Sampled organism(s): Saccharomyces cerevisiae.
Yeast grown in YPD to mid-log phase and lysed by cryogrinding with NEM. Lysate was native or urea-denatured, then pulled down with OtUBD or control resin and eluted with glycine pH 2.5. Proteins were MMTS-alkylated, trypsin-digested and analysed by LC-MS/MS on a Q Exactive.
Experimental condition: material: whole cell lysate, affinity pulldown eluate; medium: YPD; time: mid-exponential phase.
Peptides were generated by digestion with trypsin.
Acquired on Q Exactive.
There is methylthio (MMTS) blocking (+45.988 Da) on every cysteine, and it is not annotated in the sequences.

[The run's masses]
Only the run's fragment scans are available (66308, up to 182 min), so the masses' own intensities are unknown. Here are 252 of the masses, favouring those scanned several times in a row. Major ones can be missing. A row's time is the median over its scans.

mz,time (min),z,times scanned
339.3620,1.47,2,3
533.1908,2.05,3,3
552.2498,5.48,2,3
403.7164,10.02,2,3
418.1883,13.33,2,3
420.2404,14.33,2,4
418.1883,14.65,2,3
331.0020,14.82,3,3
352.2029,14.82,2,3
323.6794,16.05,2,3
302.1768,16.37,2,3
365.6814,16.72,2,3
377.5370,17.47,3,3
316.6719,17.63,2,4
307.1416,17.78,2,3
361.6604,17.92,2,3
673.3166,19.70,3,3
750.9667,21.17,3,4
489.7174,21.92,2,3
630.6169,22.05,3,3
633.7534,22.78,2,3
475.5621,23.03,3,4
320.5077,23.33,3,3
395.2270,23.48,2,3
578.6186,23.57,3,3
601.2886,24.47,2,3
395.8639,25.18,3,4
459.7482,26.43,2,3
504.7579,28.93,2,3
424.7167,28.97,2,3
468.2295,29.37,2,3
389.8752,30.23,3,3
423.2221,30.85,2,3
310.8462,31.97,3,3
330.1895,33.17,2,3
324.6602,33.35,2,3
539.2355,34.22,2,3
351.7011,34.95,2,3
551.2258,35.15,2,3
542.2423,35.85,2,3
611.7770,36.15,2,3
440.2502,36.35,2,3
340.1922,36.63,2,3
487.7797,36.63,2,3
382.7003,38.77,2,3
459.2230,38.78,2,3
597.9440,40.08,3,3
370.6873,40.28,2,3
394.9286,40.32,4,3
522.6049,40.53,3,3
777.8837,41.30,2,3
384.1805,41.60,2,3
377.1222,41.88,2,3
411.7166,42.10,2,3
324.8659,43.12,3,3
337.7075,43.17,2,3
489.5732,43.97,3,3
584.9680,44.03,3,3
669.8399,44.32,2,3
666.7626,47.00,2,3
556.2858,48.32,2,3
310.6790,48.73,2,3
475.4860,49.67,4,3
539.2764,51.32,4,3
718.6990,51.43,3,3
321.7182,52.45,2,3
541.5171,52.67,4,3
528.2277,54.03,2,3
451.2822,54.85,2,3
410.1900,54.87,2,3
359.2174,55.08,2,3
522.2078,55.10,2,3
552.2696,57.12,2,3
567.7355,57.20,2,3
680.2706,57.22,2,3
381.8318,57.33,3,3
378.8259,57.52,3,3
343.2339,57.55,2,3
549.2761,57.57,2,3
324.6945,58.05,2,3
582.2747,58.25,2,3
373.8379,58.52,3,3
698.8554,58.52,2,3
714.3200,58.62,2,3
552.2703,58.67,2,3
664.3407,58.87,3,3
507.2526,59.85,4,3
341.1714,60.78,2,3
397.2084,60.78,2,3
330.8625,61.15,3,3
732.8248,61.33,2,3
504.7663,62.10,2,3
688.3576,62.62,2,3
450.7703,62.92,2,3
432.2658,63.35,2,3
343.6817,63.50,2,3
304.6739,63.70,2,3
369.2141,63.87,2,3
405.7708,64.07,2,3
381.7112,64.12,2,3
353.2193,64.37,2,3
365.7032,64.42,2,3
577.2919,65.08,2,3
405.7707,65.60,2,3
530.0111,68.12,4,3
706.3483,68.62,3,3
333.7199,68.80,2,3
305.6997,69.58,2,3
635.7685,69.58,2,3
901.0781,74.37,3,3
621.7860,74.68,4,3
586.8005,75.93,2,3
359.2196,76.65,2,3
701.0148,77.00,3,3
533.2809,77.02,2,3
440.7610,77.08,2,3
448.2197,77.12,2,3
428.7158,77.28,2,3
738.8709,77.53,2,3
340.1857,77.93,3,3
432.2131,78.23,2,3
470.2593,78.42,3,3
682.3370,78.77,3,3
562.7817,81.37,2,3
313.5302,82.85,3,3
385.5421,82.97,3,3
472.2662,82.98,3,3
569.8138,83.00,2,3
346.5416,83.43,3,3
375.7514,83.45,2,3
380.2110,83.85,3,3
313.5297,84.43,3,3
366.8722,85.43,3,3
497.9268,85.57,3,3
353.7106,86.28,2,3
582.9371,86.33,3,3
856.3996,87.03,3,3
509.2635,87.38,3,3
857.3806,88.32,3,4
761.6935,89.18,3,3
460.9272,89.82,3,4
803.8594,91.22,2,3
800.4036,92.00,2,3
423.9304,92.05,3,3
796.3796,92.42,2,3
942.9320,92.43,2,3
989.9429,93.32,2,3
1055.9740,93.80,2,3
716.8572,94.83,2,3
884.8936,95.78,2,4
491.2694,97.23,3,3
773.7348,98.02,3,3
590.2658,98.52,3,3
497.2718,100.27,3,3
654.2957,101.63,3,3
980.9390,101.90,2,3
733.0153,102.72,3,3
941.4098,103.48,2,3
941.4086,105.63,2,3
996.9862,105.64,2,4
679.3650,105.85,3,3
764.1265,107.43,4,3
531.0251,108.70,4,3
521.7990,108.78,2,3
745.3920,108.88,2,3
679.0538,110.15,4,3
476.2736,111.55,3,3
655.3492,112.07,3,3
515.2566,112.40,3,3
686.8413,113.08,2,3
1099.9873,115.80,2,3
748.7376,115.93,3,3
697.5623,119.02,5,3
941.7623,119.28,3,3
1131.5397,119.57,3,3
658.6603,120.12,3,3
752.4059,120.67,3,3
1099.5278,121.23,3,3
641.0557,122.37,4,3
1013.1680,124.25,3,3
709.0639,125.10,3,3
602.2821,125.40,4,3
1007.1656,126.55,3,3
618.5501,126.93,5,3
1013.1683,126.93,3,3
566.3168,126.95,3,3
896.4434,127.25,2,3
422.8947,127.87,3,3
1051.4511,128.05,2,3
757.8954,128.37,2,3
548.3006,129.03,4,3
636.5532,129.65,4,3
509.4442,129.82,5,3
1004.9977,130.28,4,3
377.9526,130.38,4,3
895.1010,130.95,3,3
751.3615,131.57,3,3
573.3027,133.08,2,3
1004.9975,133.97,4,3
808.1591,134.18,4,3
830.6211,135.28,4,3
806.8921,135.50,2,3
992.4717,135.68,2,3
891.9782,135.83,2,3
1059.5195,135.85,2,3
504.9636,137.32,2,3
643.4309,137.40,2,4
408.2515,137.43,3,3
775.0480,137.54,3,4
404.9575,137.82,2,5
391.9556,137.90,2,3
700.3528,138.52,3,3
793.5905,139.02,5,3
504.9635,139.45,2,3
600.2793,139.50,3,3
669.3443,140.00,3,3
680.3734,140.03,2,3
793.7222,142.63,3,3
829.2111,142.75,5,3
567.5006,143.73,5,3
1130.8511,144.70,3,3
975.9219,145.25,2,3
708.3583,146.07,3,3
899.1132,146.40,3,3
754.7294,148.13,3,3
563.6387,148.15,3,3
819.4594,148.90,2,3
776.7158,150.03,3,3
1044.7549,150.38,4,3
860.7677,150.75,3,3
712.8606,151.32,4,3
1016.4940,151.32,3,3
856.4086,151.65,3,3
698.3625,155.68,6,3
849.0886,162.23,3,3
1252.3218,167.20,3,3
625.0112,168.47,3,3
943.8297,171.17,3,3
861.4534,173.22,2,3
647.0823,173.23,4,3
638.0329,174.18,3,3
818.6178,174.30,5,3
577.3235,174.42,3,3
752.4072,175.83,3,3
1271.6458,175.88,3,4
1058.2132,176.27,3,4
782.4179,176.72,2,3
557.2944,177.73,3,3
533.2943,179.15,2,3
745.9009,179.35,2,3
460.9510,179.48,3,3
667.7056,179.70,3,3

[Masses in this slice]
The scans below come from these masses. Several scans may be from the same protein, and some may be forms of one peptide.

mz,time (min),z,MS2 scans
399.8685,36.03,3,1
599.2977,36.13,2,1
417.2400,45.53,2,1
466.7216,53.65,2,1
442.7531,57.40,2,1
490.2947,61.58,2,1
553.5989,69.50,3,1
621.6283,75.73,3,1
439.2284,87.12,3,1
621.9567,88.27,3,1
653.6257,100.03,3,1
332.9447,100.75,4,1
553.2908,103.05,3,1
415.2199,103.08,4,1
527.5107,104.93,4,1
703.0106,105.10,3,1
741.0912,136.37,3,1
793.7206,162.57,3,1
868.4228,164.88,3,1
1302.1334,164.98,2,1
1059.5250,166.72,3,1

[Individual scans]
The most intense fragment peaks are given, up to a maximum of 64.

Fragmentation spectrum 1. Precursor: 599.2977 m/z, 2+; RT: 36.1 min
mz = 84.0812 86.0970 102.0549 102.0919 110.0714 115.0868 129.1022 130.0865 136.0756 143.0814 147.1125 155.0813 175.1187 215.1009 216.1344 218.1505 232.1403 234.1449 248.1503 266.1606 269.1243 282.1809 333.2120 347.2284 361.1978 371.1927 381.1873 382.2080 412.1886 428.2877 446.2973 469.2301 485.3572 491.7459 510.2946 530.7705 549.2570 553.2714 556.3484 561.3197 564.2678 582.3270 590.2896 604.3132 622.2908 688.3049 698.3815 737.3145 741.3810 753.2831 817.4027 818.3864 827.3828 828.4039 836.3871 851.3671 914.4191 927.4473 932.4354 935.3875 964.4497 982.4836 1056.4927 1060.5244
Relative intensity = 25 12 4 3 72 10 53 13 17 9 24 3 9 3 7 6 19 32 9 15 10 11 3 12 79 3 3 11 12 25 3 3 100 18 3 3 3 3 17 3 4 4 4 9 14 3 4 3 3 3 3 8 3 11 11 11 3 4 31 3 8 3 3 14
What each peak is: 147.1125 [y1 +K], 234.1449 [y2 +S], 347.2284 [y3 +L], 510.2946 [y4 +Y], 817.4027 [y7 +GSY], 932.4354 [y8 +D], 1060.5244 [y9 +K], 530.7705 [y9^2+], 266.1606 [b2 +HK], 381.1873 [b3 +D], 688.3049 [b6 +GSY], 851.3671 [b7 +Y], 964.4497 [b8 +L], 129.1022 [y1-H2O], 130.0865 [y1-NH3], 216.1344 [y2-H2O], 914.4191 [y8-H2O], 248.1503 [b2-H2O], 590.2896 [prec-H2O^2+], 84.0812 [imm(K-NH3)], 86.0970 [imm(L/I)], 110.0714 [imm(H)], 136.0756 [imm(Y)]
Putative peptide: HKDGSYYLSK
Probability: 0.99
Source protein: Low-affinity glucose transporter HXT3 (HXT3, P32466)

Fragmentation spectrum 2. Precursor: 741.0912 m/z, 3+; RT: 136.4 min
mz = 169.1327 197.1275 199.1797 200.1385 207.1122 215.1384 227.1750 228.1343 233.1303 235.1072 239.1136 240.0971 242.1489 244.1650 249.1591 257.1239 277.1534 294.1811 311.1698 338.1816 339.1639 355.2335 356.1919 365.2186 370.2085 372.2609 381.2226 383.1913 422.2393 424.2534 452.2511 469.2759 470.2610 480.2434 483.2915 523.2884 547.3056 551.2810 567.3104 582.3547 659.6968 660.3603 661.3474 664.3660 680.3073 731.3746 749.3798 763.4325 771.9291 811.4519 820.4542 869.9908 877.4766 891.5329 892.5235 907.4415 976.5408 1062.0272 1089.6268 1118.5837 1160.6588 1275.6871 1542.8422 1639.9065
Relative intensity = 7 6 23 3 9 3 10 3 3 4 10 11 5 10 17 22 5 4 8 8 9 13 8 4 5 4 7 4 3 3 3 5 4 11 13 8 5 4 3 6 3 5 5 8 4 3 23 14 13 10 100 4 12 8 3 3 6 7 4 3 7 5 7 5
What each peak is: 294.1811 [y2 +FK], 422.2393 [y3 +Q], 523.2884 [y4 +T], 749.3798 [y6 +PE], 877.4766 [y7 +K], 976.5408 [y8 +V], 1089.6268 [y9 +L], 1160.6588 [y10 +A], 1275.6871 [y11 +D], 1542.8422 [y14 +PGL], 771.9291 [y14^2+], 1639.9065 [y15 +P], 820.4542 [y15^2+], 869.9908 [y16^2+ +V], 227.1750 [b2 +LI], 355.2335 [b3 +Q], 483.2915 [b4 +Q], 582.3547 [b5 +V], 277.1534 [y2-NH3], 731.3746 [y6-H2O], 811.4519 [y15-H2O^2+], 199.1797 [a2], 169.1327 [int VP-CO], 197.1275 [int VP], 200.1385 [int QV-CO], 228.1343 [int QV], 242.1489 [int IQ], 257.1239 [int QQ], 356.1919 [int QQV], 365.2186 [int PPGL], 370.2085 [int IQQ], 383.1913 [int PGLD], 469.2759 [int IQQV], 480.2434 [int PPGLD], 551.2810 [int PPGLDA], 567.3104 [int PGLDAL]
Putative peptide: LIQQVPPGLDALVKPETQFK
Probability: 0.99
Source protein: Cell division control protein 53 (CDC53, Q12018)

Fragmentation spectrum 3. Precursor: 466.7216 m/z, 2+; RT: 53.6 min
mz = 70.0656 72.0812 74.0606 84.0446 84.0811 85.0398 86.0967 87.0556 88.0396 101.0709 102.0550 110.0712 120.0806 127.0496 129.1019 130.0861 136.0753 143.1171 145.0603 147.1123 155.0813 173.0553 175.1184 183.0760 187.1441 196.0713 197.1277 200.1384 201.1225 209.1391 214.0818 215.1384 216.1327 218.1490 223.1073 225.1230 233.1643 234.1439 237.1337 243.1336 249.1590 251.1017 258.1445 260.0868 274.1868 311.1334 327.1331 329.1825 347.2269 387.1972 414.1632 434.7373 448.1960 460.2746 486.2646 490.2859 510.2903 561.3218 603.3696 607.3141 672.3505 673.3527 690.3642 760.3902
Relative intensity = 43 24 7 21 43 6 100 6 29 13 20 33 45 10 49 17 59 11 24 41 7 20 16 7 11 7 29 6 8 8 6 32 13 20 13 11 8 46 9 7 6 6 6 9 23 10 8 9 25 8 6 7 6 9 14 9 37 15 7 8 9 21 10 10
Against scan 1, this peptide measures about 265.15 Da lighter. Recurring here: scan 1's y1, y2, y3 and y4.
What each peak is: 147.1123 [y1 +K], 234.1439 [y2 +S], 347.2269 [y3 +L], 510.2903 [y4 +Y], 673.3527 [y5 +Y], 760.3902 [y6 +S], 173.0553 [b2 +DG], 260.0868 [b3 +S], 129.1019 [y1-H2O], 130.0861 [y1-NH3], 216.1327 [y2-H2O], 88.0396 [a1], 145.0603 [a2], 414.1632 [int SYY], 84.0811 [imm(K-NH3)], 86.0967 [imm(L/I)], 136.0753 [imm(Y)]
Putative peptide: DGSYYLSK
Probability: 0.99
Source protein: Low-affinity glucose transporter HXT3 (HXT3, P32466)

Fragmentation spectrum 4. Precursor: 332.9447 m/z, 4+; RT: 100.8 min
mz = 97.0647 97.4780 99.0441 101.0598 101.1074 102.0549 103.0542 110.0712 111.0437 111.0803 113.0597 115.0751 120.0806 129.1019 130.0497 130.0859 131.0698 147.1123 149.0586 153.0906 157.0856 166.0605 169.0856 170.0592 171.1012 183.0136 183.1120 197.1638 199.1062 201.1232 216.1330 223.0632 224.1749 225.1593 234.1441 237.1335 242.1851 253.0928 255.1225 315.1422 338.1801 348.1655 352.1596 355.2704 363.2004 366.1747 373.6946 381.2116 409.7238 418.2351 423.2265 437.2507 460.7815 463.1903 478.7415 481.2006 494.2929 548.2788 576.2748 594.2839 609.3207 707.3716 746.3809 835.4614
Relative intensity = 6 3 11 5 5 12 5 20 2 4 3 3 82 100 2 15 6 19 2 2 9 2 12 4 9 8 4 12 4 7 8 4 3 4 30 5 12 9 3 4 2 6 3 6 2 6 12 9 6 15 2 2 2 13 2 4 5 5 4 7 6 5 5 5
What each peak is: 147.1123 [y1 +K], 234.1441 [y2 +S], 381.2116 [y3 +F], 494.2929 [y4 +I], 609.3207 [y5 +D], 746.3809 [y6 +H], 373.6946 [y6^2+], 423.2265 [y7^2+ +V], 363.2004 [y9^3+ +LE], 242.1851 [b2 +KL], 355.2704 [b3 +L], 835.4614 [b7], 418.2351 [b7^2+], 129.1019 [y1-H2O], 130.0859 [y1-NH3], 216.1330 [y2-H2O], 478.7415 [y8-H2O^2+], 224.1749 [b2-H2O], 225.1593 [b2-NH3], 409.7238 [b7-NH3^2+], 101.1074 [a1], 237.1335 [int VH], 253.0928 [int HD], 348.1655 [int EVH-H2O], 352.1596 [int VHD], 366.1747 [int EVH], 481.2006 [int EVHD], 102.0549 [imm(E)], 110.0712 [imm(H)], 120.0806 [imm(F)]
Putative peptide: KLLEVHDIFSK
Probability: 0.99
Source protein: Cell division control protein 53 (CDC53, Q12018)

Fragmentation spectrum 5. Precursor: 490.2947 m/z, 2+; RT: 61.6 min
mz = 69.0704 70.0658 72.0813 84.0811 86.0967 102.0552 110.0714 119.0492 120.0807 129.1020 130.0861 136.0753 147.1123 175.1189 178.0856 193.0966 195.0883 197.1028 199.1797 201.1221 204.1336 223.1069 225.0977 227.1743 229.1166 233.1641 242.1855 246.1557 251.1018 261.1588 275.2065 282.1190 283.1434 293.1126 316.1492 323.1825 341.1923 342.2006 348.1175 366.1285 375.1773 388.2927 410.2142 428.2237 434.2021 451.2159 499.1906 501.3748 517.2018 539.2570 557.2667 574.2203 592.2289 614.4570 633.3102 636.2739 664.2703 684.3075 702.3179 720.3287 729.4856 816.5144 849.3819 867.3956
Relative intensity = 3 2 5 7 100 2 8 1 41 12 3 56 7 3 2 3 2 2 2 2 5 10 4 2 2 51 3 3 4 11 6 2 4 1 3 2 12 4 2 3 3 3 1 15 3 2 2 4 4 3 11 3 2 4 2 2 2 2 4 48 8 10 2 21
What each peak is: 147.1123 [y1 +K], 275.2065 [y2 +K], 388.2927 [y3 +L], 501.3748 [y4 +L], 614.4570 [y5 +I], 729.4856 [y6 +D], 816.5144 [y7 +S], 251.1018 [b2 +YS], 366.1285 [b3 +D], 129.1020 [y1-H2O], 130.0861 [y1-NH3], 348.1175 [b3-H2O], 223.1069 [a2], 316.1492 [int SDI], 342.2006 [int DIL], 84.0811 [imm(K-NH3)], 86.0967 [imm(L/I)], 136.0753 [imm(Y)]
Putative peptide: YSDILLKK
Probability: 0.99
Source protein: Cell division control protein 53 (CDC53, Q12018)

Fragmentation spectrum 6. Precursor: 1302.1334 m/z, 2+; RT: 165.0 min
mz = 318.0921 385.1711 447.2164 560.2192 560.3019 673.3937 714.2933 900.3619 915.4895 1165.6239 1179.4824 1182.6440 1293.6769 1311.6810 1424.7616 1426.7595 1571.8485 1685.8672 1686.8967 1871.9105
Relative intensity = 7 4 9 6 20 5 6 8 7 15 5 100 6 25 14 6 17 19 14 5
What each peak is: 447.2164 [y4], 560.3019 [y5 +L], 673.3937 [y6 +I], 915.4895 [y8 +NQ], 1182.6440 [y11 +PGI], 1311.6810 [y12 +E], 1424.7616 [y13 +I], 1571.8485 [y14 +F], 1685.8672 [y15 +N], 318.0921 [b3 +SDD], 560.2192 [b5 +LE], 1179.4824 [b10], 1165.6239 [y11-NH3], 1293.6769 [y12-H2O], 714.2933 [b7-H2O], 900.3619 [b8-H2O]
Putative peptide: SDDLEATWNFIEPGINQILGNEK
Probability: 0.99
Source protein: Cell division control protein 53 (CDC53, Q12018)

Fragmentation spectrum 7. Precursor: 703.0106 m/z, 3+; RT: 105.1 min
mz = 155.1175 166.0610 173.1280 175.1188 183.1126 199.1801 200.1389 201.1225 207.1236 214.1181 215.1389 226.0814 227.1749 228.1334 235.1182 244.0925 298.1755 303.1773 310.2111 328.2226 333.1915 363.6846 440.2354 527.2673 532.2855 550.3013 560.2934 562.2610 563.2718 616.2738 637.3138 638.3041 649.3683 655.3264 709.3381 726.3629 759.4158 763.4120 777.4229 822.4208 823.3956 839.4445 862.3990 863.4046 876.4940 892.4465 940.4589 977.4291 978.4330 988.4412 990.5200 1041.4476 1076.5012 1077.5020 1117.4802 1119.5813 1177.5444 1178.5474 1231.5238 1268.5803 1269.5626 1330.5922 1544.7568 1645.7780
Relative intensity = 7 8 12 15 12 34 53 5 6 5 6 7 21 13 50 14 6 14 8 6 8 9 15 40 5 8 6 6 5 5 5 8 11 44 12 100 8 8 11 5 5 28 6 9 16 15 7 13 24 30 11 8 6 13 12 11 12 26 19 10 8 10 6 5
What each peak is: 175.1188 [y1 +R], 303.1773 [y2 +Q], 440.2354 [y3 +H], 527.2673 [y4 +S], 655.3264 [y5 +Q], 726.3629 [y6 +A], 363.6846 [y6^2+], 839.4445 [y7 +I], 988.4412 [y8 +C], 1117.4802 [y9 +E], 1231.5238 [y10 +N], 616.2738 [y10^2+], 1330.5922 [y11 +V], 1645.7780 [y14 +TTL], 823.3956 [y14^2+], 940.4589 [y16^2+ +PH], 228.1334 [b2 +NL], 777.4229 [b7], 876.4940 [b8 +V], 990.5200 [b9 +N], 1119.5813 [b10 +E], 560.2934 [b10^2+], 1268.5803 [b11 +C], 637.3138 [y5-H2O], 638.3041 [y5-NH3], 709.3381 [y6-NH3], 822.4208 [y7-NH3], 759.4158 [b7-H2O], 200.1389 [a2], 207.1236 [int PH-CO], 214.1181 [int VN], 215.1389 [int TL], 226.0814 [int NE-H2O], 235.1182 [int PH], 244.0925 [int NE], 550.3013 [int PHTTL], 649.3683 [int PHTTLV]
Putative peptide: NLPHTTLVNECIAQSHQR
Probability: 0.99
Source protein: Cell division control protein 53 (CDC53, Q12018)

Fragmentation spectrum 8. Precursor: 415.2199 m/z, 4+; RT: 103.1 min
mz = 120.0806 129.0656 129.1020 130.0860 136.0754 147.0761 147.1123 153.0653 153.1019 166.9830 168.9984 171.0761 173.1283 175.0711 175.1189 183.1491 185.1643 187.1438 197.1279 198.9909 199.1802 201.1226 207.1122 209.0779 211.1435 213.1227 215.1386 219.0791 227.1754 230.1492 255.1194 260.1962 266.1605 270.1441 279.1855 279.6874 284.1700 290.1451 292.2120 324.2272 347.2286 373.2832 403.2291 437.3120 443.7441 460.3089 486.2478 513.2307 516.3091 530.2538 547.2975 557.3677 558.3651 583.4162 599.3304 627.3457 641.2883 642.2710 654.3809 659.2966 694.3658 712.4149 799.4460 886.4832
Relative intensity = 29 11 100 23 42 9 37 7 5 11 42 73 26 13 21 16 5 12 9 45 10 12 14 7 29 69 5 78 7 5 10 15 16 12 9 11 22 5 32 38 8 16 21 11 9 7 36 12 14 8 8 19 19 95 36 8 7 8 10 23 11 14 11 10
What each peak is: 147.1123 [y1 +K], 284.1700 [y2 +H], 486.2478 [y4 +AM], 599.3304 [y5 +L], 712.4149 [y6 +L], 799.4460 [y7 +S], 886.4832 [y8 +S], 443.7441 [y8^2+], 230.1492 [b2 +KT], 530.2538 [b5 +GEN], 659.2966 [b6 +E], 129.1020 [y1-H2O], 130.0860 [y1-NH3], 266.1605 [y2-H2O], 213.1227 [b2-NH3], 270.1441 [b3-NH3], 513.2307 [b5-NH3], 641.2883 [b6-H2O], 642.2710 [b6-NH3]
Putative peptide: KTGENEISSLLAMHK
Probability: 0.99
Source protein: Cell division control protein 53 (CDC53, Q12018)

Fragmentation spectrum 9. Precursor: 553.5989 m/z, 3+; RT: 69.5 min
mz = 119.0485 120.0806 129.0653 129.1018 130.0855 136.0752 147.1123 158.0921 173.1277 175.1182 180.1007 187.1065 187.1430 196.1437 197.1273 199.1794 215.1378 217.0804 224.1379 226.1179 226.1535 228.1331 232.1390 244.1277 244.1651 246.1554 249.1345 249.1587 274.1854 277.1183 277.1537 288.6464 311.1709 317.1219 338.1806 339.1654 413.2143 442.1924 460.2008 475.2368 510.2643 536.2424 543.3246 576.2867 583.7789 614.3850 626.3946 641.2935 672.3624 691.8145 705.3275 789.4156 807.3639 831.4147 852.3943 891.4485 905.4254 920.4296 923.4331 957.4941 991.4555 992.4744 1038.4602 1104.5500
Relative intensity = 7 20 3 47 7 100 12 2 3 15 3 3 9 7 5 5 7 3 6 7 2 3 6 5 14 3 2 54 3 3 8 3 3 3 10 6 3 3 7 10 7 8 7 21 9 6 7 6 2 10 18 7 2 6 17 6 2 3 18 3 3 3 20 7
What each peak is: 175.1182 [y1 +R], 338.1806 [y2 +Y], 475.2368 [y3 +H], 576.2867 [y4 +T], 288.6464 [y4^2+], 705.3275 [y5 +E], 852.3943 [y6 +F], 923.4331 [y7 +A], 1038.4602 [y8 +D], 583.7789 [y9^2+ +K], 641.2935 [y10^2+ +D], 691.8145 [y11^2+ +T], 277.1537 [b2 +YL], 158.0921 [y1-NH3], 905.4254 [y7-H2O], 249.1587 [a2], 187.1430 [int LT-CO], 197.1273 [int LT-H2O], 215.1378 [int LT], 217.0804 [int TD], 244.1277 [int DK], 277.1183 [int FE], 460.2008 [int TDKD], 120.0806 [imm(F)], 136.0752 [imm(Y)]
Putative peptide: YLTDKDAFETHYR
Probability: 0.99
Source protein: Cell division control protein 53 (CDC53, Q12018)

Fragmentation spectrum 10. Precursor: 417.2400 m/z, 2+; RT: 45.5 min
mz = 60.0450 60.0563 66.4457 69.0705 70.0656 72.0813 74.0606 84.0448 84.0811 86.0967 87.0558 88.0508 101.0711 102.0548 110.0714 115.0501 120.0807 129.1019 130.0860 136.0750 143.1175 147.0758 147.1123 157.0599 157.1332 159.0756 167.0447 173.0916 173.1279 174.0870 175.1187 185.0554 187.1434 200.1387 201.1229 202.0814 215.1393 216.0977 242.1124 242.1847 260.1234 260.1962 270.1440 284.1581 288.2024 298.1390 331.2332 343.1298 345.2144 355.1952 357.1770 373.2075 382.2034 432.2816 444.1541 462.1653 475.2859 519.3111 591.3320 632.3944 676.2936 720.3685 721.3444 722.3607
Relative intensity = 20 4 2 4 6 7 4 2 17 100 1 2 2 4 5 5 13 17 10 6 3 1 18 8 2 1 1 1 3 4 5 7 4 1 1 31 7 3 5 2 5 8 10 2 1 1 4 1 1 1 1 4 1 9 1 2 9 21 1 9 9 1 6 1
What each peak is: 147.1123 [y1 +K], 260.1962 [y2 +I], 331.2332 [y3 +A], 432.2816 [y4 +T], 519.3111 [y5 +S], 632.3944 [y6 +I], 202.0814 [b2 +SN], 129.1019 [y1-H2O], 130.0860 [y1-NH3], 242.1847 [y2-H2O], 185.0554 [b2-NH3], 298.1390 [b3-NH3], 60.0450 [a1], 174.0870 [a2], 173.0916 [int TA], 173.1279 [int IS-CO], 201.1229 [int IS], 242.1124 [int STA-H2O], 260.1234 [int STA], 373.2075 [int ISTA], 74.0606 [imm(T)], 84.0811 [imm(K-NH3)], 86.0967 [imm(L/I)], 87.0558 [imm(N)]
Putative peptide: SNISTAIK
Probability: 0.99
Source protein: Cell division control protein 53 (CDC53, Q12018)

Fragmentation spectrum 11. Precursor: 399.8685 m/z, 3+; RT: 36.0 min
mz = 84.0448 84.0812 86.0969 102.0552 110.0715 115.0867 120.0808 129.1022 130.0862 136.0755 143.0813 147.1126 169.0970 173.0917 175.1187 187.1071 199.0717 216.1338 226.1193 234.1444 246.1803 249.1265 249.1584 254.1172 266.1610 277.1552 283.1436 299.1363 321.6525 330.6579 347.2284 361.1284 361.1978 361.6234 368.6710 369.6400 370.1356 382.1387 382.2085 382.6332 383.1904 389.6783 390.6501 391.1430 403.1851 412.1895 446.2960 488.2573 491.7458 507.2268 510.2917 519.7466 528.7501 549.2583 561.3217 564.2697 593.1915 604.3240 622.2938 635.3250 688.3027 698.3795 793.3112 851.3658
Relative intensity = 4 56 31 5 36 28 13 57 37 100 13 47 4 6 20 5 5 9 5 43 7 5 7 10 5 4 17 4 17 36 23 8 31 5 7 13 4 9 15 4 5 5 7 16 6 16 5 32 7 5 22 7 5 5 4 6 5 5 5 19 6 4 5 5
Same neutral mass as scan 1, at another charge and at about the same time. The peaks in common include that scan's b2, b6, b7, y1, y2, y3 and y4.
What each peak is: 147.1126 [y1 +K], 234.1444 [y2 +S], 347.2284 [y3 +L], 510.2917 [y4 +Y], 266.1610 [b2 +HK], 688.3027 [b6], 851.3658 [b7 +Y], 129.1022 [y1-H2O], 130.0862 [y1-NH3], 216.1338 [y2-H2O], 507.2268 [b5-H2O], 254.1172 [b5-H2O^2+], 84.0812 [imm(K-NH3)], 86.0969 [imm(L/I)], 110.0715 [imm(H)], 136.0755 [imm(Y)]
Putative peptide: HKDGSYYLSK
Probability: 0.99
Source protein: Low-affinity glucose transporter HXT3 (HXT3, P32466)

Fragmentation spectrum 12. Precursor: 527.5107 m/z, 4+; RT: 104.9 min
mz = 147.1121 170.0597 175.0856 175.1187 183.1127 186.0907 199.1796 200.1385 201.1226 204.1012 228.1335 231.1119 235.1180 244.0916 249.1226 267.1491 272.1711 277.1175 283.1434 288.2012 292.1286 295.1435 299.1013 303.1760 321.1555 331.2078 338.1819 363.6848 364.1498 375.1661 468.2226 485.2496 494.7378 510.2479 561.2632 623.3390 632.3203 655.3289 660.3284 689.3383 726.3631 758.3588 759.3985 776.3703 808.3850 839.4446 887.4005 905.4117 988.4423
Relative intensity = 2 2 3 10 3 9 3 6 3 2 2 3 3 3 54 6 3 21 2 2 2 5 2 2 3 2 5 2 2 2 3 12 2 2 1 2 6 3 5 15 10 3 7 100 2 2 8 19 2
Same neutral mass as scan 7, in a different charge state and at about the same time. Shared peaks include that scan's b2, y1, y2, y5, y6, y6^2+, y7 and y8.
What each peak is: 175.1187 [y1 +R], 303.1760 [y2 +Q], 655.3289 [y5 +QSH], 726.3631 [y6 +A], 363.6848 [y6^2+], 839.4446 [y7 +I], 988.4423 [y8 +C], 228.1335 [b2 +NL], 200.1385 [a2]
Putative peptide: NLPHTTLVNECIAQSHQR
Probability: 0.90
Source protein: Cell division control protein 53 (CDC53, Q12018)
Likely also present: FESGFFYR [z=2] - 277.1175 [b2], 338.1819 [y2], 364.1498 [b3], 485.2496 [y3], 632.3203 [y4], 689.3383 [y5], 776.3703 [y6], 905.4117 [y7]

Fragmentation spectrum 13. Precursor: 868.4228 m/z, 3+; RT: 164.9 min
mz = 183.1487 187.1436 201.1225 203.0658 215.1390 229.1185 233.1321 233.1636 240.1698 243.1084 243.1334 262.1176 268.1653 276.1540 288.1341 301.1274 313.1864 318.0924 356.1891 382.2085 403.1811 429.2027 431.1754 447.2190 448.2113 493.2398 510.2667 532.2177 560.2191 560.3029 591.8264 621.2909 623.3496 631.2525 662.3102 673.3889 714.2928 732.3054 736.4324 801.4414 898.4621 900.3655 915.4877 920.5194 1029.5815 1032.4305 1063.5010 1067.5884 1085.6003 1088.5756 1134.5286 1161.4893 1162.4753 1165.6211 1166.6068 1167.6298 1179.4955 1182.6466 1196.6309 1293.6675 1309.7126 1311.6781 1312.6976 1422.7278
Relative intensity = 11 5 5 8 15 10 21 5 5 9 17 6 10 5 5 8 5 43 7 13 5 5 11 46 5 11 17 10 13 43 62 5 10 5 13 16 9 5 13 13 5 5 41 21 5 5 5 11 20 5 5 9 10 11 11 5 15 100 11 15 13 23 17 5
The same neutral mass as scan 6, in a different charge state and at about the same time. The peaks in common include scan 6's b5, b10, y4, y5, y6, y8, y11 and y12.
What each peak is: 276.1540 [y2 +EK], 447.2190 [y4 +GN], 560.3029 [y5 +L], 673.3889 [y6 +I], 801.4414 [y7 +Q], 915.4877 [y8 +N], 1085.6003 [y10 +GI], 1182.6466 [y11 +P], 591.8264 [y11^2+], 1311.6781 [y12 +E], 203.0658 [b2 +SD], 318.0924 [b3 +D], 431.1754 [b4 +L], 560.2191 [b5 +E], 631.2525 [b6 +A], 732.3054 [b7 +T], 1032.4305 [b9 +WN], 1179.4955 [b10 +F], 429.2027 [y4-H2O], 898.4621 [y8-NH3], 1067.5884 [y10-H2O], 1165.6211 [y11-NH3], 1293.6675 [y12-H2O], 714.2928 [b7-H2O], 900.3655 [b8-H2O], 1161.4893 [b10-H2O], 1162.4753 [b10-NH3], 403.1811 [a4], 201.1225 [int DL-CO], 215.1390 [int LE-CO], 229.1185 [int DL], 243.1084 [int NQ], 243.1334 [int LE], 262.1176 [int NF], 268.1653 [int PGI], 288.1341 [int TW], 301.1274 [int WN], 356.1891 [int INQ], 382.2085 [int PGIN], 510.2667 [int PGINQ], 623.3496 [int PGINQI]
Putative peptide: SDDLEATWNFIEPGINQILGNEK
Probability: 0.99
Source protein: Cell division control protein 53 (CDC53, Q12018)

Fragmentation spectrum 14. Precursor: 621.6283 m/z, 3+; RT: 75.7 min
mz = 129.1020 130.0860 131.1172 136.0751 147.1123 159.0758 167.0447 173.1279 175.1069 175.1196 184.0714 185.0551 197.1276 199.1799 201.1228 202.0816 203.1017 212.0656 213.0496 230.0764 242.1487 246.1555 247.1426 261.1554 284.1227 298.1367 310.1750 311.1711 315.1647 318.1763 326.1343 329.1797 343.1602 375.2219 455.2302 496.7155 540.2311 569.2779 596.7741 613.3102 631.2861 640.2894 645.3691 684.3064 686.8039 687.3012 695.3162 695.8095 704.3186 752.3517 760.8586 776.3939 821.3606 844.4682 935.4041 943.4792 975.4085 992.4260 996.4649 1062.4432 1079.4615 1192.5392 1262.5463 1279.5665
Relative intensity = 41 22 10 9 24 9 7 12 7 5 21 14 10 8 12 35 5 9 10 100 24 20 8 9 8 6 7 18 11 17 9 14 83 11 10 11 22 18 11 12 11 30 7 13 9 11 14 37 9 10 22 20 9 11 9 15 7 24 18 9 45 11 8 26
What each peak is: 147.1123 [y1 +K], 261.1554 [y2 +N], 318.1763 [y3 +G], 455.2302 [y4 +H], 569.2779 [y5 +N], 684.3064 [y6 +D], 821.3606 [y7 +H], 935.4041 [y9 +GG], 992.4260 [y10 +G], 496.7155 [y10^2+], 1079.4615 [y11 +S], 540.2311 [y11^2+], 1192.5392 [y12 +L], 596.7741 [y12^2+], 1279.5665 [y13 +S], 640.2894 [y13^2+], 704.3186 [y14^2+ +Q], 760.8586 [y15^2+ +L], 230.0764 [b2 +ND], 343.1602 [b3 +I], 129.1020 [y1-H2O], 130.0860 [y1-NH3], 1262.5463 [y13-NH3], 631.2861 [y13-H2O^2+], 695.3162 [y14-H2O^2+], 752.3517 [y15-NH3^2+], 212.0656 [b2-H2O], 213.0496 [b2-NH3], 326.1343 [b3-NH3], 202.0816 [a2], 315.1647 [a3], 173.1279 [int SL-CO], 201.1228 [int SL], 242.1487 [int LQ], 311.1711 [int LQS-H2O], 329.1797 [int LQS]
Putative peptide: NDILQSLSGGGHDNHGNK
Probability: 0.99
Source protein: Cell division control protein 53 (CDC53, Q12018)

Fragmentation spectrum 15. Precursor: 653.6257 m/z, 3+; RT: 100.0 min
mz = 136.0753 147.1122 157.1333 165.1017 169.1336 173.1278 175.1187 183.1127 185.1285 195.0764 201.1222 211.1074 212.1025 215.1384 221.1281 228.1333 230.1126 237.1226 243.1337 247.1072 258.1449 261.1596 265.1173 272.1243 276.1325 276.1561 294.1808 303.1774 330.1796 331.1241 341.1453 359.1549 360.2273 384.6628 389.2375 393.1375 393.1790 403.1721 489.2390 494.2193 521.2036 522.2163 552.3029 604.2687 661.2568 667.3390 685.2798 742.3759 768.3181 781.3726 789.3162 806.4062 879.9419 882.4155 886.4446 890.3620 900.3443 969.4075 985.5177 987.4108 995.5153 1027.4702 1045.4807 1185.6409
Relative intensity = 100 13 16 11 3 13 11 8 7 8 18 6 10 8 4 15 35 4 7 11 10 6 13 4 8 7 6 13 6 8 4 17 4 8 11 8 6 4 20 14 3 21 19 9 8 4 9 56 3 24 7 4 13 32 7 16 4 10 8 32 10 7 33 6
What each peak is: 147.1122 [y1 +K], 276.1561 [y2 +E], 389.2375 [y3 +L], 552.3029 [y4 +Y], 781.3726 [y6 +ND], 882.4155 [y7 +T], 1045.4807 [y8 +Y], 230.1126 [b2 +TQ], 359.1549 [b3 +E], 522.2163 [b4 +Y], 685.2798 [b5 +Y], 258.1449 [y2-H2O], 1027.4702 [y8-H2O], 212.1025 [b2-H2O], 341.1453 [b3-H2O], 768.3181 [b6-H2O], 494.2193 [a4], 215.1384 [int LE-CO], 237.1226 [int YT-CO], 243.1337 [int LE], 247.1072 [int YT-H2O], 265.1173 [int YT], 331.1241 [int TND], 393.1375 [int NDY], 136.0753 [imm(Y)]
Putative peptide: TQEYYTQYTNDYLEK
Probability: 0.99
Source protein: Cell division control protein 53 (CDC53, Q12018)

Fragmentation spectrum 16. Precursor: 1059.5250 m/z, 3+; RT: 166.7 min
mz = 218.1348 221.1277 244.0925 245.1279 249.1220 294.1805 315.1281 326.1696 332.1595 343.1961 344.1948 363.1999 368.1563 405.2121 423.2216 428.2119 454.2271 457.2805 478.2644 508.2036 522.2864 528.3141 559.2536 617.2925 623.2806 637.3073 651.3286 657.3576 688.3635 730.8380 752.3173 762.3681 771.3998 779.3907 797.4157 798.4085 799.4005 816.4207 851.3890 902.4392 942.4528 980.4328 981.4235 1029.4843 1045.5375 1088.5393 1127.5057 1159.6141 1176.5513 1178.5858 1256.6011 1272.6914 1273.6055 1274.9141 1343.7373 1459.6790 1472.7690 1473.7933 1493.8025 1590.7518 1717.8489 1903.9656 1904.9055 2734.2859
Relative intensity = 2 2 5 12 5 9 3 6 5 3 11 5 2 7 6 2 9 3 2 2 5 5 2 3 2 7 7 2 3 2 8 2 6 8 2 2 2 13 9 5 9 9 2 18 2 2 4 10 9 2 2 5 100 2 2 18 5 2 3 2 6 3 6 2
What each peak is: 294.1805 [y2 +FK], 423.2216 [y3 +E], 522.2864 [y4 +V], 651.3286 [y5 +E], 326.1696 [y5^2+], 779.3907 [y6 +Q], 942.4528 [y7 +Y], 1029.4843 [y8 +S], 1176.5513 [y9 +F], 1273.6055 [y10 +P], 637.3073 [y10^2+], 1459.6790 [y11 +W], 363.1999 [b3 +AKY], 688.3635 [b6 +PDL], 816.4207 [b7 +Q], 1159.6141 [b10 +PFV], 1272.6914 [b11 +L], 1343.7373 [b12 +A], 1472.7690 [b13 +E], 1717.8489 [b15 +NM], 405.2121 [y3-H2O], 762.3681 [y6-NH3], 798.4085 [b7-H2O], 799.4005 [b7-NH3], 244.0925 [int EN], 245.1279 [int PF], 315.1281 [int AEN], 332.1595 [int PFS], 344.1948 [int PFV], 428.2119 [int LAEN], 454.2271 [int PDLQ], 457.2805 [int PFVL], 508.2036 [int SYQE], 528.3141 [int PFVLA], 623.2806 [int PFSYQ], 657.3576 [int PFVLAE], 752.3173 [int PFSYQE]
Putative peptide: AKYPDLQPFVLAENMWPFSYQEVEFK
Probability: 0.90
Source protein: Cell division control protein 53 (CDC53, Q12018)

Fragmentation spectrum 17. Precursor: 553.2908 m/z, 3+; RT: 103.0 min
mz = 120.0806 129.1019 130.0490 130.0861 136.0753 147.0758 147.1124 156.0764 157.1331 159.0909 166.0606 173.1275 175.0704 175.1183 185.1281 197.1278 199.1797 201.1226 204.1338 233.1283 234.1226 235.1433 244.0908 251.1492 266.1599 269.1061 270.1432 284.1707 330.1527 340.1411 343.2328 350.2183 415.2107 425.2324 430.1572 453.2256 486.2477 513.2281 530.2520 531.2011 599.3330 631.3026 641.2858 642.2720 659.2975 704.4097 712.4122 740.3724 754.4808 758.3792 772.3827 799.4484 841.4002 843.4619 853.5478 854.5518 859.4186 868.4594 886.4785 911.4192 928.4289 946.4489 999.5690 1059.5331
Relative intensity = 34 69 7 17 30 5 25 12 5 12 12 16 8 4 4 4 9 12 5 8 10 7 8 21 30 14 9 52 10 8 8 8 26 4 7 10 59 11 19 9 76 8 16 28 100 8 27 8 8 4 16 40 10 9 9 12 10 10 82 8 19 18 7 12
Same neutral mass as scan 8, in a different charge state and at about the same time. Shared peaks include that scan's b6, y1, y2, y4, y5, y6, y7 and y8.
What each peak is: 147.1124 [y1 +K], 284.1707 [y2 +H], 415.2107 [y3 +M], 486.2477 [y4 +A], 599.3330 [y5 +L], 712.4122 [y6 +L], 799.4484 [y7 +S], 886.4785 [y8 +S], 999.5690 [y9 +I], 530.2520 [b5], 659.2975 [b6 +E], 330.1527 [b6^2+], 772.3827 [b7 +I], 859.4186 [b8 +S], 946.4489 [b9 +S], 1059.5331 [b10 +L], 129.1019 [y1-H2O], 130.0861 [y1-NH3], 266.1599 [y2-H2O], 270.1432 [b3-NH3], 513.2281 [b5-NH3], 641.2858 [b6-H2O], 642.2720 [b6-NH3], 841.4002 [b8-H2O], 928.4289 [b9-H2O], 631.3026 [a6], 147.0758 [int SS-CO], 157.1331 [int LA-CO], 173.1275 [int IS-CO], 175.0704 [int SS], 185.1281 [int LA], 201.1226 [int IS], 244.0908 [int EN], 269.1061 [int MH], 340.1411 [int AMH], 430.1572 [int GENE], 453.2256 [int LAMH]
Putative peptide: KTGENEISSLLAMHK
Probability: 0.99
Source protein: Cell division control protein 53 (CDC53, Q12018)

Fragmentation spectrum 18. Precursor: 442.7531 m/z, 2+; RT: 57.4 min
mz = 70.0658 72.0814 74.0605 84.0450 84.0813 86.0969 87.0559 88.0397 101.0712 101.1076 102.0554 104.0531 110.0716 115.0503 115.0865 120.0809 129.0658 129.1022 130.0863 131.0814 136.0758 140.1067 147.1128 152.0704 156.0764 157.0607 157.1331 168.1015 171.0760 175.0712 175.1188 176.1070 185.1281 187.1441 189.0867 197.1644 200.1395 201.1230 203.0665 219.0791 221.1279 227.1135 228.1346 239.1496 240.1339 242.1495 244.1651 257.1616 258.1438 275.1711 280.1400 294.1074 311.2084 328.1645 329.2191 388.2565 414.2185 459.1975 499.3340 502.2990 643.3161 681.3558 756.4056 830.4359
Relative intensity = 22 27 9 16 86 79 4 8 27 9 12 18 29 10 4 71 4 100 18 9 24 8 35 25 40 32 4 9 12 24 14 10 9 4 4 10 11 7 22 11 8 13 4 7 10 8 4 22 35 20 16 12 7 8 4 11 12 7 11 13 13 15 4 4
What each peak is: 156.0764 [y1 +H], 227.1135 [y2 +A], 328.1645 [y3 +T], 459.1975 [y4 +M], 643.3161 [y6 +AL], 756.4056 [y7 +L], 101.1076 [a1], 74.0605 [imm(T)], 84.0813 [imm(K-NH3)], 86.0969 [imm(L/I)], 104.0531 [imm(M)], 110.0716 [imm(H)]
Putative peptide: KLALMTAH
Probability: 0.90
Source protein: Cell division control protein 53 (CDC53, Q12018)

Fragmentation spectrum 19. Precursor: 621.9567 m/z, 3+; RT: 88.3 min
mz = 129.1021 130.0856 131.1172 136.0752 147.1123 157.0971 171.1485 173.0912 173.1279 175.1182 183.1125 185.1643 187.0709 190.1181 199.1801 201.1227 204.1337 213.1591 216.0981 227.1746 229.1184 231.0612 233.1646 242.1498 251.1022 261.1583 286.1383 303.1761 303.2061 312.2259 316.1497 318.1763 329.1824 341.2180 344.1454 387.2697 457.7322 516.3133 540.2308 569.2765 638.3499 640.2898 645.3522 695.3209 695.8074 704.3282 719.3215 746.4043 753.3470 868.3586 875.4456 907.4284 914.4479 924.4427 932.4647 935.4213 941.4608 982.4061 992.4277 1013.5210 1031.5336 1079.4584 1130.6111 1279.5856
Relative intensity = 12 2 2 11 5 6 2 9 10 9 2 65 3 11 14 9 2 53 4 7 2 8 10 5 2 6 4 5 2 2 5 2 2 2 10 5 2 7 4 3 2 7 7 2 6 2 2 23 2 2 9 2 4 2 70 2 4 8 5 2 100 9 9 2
Relative to scan 14, this peptide measures about 0.99 Da heavier. The peaks in common include scan 14's y5, y9, y10, y11, y11^2+, y13, y13^2+ and y14^2+. Moved by the same mass: scan 14's b2 to 231.0612, b3 to 344.1454.
What each peak is: 147.1123 [y1 +K], 261.1583 [y2 +N], 318.1763 [y3 +G], 569.2765 [y5 +NH], 935.4213 [y9], 992.4277 [y10 +G], 1079.4584 [y11 +S], 540.2308 [y11^2+], 1279.5856 [y13 +SL], 640.2898 [y13^2+], 704.3282 [y14^2+ +Q], 231.0612 [b2 +N[Deamidated]D], 344.1454 [b3 +I], 129.1021 [y1-H2O], 130.0856 [y1-NH3], 695.3209 [y14-H2O^2+], 695.8074 [y14-NH3^2+], 316.1497 [a3]
Putative peptide: N[Deamidated]DILQSLSGGGHDNHGNK
Probability: 0.90
Source protein: Cell division control protein 53 (CDC53, Q12018)

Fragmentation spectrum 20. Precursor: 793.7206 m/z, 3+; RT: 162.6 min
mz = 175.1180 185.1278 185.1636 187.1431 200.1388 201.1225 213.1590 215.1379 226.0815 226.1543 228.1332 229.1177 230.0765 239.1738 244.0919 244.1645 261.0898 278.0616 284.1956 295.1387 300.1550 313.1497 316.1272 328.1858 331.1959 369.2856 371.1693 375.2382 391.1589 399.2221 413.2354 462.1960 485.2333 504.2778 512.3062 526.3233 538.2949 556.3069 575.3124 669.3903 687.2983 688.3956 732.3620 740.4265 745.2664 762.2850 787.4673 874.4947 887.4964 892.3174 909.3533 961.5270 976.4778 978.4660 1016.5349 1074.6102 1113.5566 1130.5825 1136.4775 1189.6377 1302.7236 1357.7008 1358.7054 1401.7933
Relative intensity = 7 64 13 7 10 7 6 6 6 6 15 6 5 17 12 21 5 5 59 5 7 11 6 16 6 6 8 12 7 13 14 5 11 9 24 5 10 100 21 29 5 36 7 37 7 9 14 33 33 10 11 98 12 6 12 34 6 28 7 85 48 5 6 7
What each peak is: 244.1645 [y2 +PK], 331.1959 [y3 +S], 556.3069 [y6 +PAG], 669.3903 [y7 +L], 740.4265 [y8 +A], 887.4964 [y9 +F], 1016.5349 [y10 +E], 1130.5825 [y11 +N], 1357.7008 [y13 +NI], 185.1278 [b2 +AL], 300.1550 [b3 +D], 485.2333 [b5 +NA], 762.2850 [b8 +CGA], 909.3533 [b9 +F], 1136.4775 [b11 +IN], 226.1543 [y2-H2O], 538.2949 [y6-H2O], 1113.5566 [y11-NH3], 745.2664 [b8-NH3], 278.0616 [int ACG], 313.1497 [int PAGS], 391.1589 [int NEF], 462.1960 [int NEFA], 1358.7054 [y13 iso1]
Putative peptide: ALDNACGAFININEFALPAGSPK
Probability: 0.99
Source protein: Cell division control protein 53 (CDC53, Q12018)

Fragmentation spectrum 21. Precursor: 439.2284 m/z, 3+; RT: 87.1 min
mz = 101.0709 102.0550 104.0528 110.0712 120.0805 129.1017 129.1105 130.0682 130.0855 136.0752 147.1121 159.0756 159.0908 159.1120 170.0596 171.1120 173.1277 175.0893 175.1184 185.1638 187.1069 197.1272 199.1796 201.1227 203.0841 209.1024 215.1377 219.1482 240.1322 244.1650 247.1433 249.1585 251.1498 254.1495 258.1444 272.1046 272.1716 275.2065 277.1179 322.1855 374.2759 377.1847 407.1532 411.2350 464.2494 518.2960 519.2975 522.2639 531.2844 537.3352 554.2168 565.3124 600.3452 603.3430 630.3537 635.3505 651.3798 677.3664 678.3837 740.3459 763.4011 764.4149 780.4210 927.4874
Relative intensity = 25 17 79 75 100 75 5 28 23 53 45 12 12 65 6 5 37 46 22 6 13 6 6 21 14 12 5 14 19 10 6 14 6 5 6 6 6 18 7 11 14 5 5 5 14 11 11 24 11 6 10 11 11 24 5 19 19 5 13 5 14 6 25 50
What each peak is: 147.1121 [y1 +K], 275.2065 [y2 +K], 374.2759 [y3 +V], 537.3352 [y4 +Y], 651.3798 [y5 +N], 780.4210 [y6 +E], 927.4874 [y7 +F], 464.2494 [y7^2+], 203.0841 [b2 +MA], 129.1017 [y1-H2O], 130.0855 [y1-NH3], 763.4011 [y6-NH3], 272.1046 [b3-H2O], 175.0893 [a2], 159.0756 [int AS], 159.1120 [int SV-CO], 187.1069 [int SV], 219.1482 [int VF-CO], 240.1322 [int ASV-H2O], 247.1433 [int VF], 258.1444 [int ASV], 277.1179 [int FE], 407.1532 [int ENY], 102.0550 [imm(E)], 104.0528 [imm(M)], 120.0805 [imm(F)], 136.0752 [imm(Y)]
Putative peptide: MASVFENYVKK
Probability: 0.99
Source protein: Cell division control protein 53 (CDC53, Q12018)

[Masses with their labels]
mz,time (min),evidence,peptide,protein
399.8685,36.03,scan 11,HKDGSYYLSK,HXT3
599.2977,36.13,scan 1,HKDGSYYLSK,HXT3
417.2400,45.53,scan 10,SNISTAIK,CDC53
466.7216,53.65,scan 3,DGSYYLSK,HXT3
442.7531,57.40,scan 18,KLALMTAH,CDC53
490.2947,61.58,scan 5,YSDILLKK,CDC53
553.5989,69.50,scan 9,YLTDKDAFETHYR,CDC53
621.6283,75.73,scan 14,NDILQSLSGGGHDNHGNK,CDC53
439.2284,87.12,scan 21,MASVFENYVKK,CDC53
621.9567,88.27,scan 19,N[Deamidated]DILQSLSGGGHDNHGNK,CDC53
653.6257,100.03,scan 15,TQEYYTQYTNDYLEK,CDC53
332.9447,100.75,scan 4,KLLEVHDIFSK,CDC53
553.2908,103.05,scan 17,KTGENEISSLLAMHK,CDC53
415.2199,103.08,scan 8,KTGENEISSLLAMHK,CDC53
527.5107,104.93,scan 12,NLPHTTLVNECIAQSHQR,CDC53
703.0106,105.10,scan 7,NLPHTTLVNECIAQSHQR,CDC53
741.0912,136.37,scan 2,LIQQVPPGLDALVKPETQFK,CDC53
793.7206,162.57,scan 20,ALDNACGAFININEFALPAGSPK,CDC53
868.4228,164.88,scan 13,SDDLEATWNFIEPGINQILGNEK,CDC53
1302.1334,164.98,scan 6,SDDLEATWNFIEPGINQILGNEK,CDC53
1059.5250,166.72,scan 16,AKYPDLQPFVLAENMWPFSYQEVEFK,CDC53

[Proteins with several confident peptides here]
- Scans 1, 3 and 11: 2 peptides of Low-affinity glucose transporter HXT3 (HXT3, P32466). These scans cover residues 100-109 of its 567 residues.
- Scans 2, 4, 5, 6, 7, 8, 9, 10, 12, 13, 14, 15, 16, 17, 18, 19, 20 and 21: 14 peptides of Cell division control protein 53 (CDC53, Q12018). These scans cover residues 8-30, 193-200, 232-246, 328-352, 365-372, 382-392, 407-429, 442-449, 470-482, 549-574, 671-690, 710-727 and 764-781 of its 815 residues.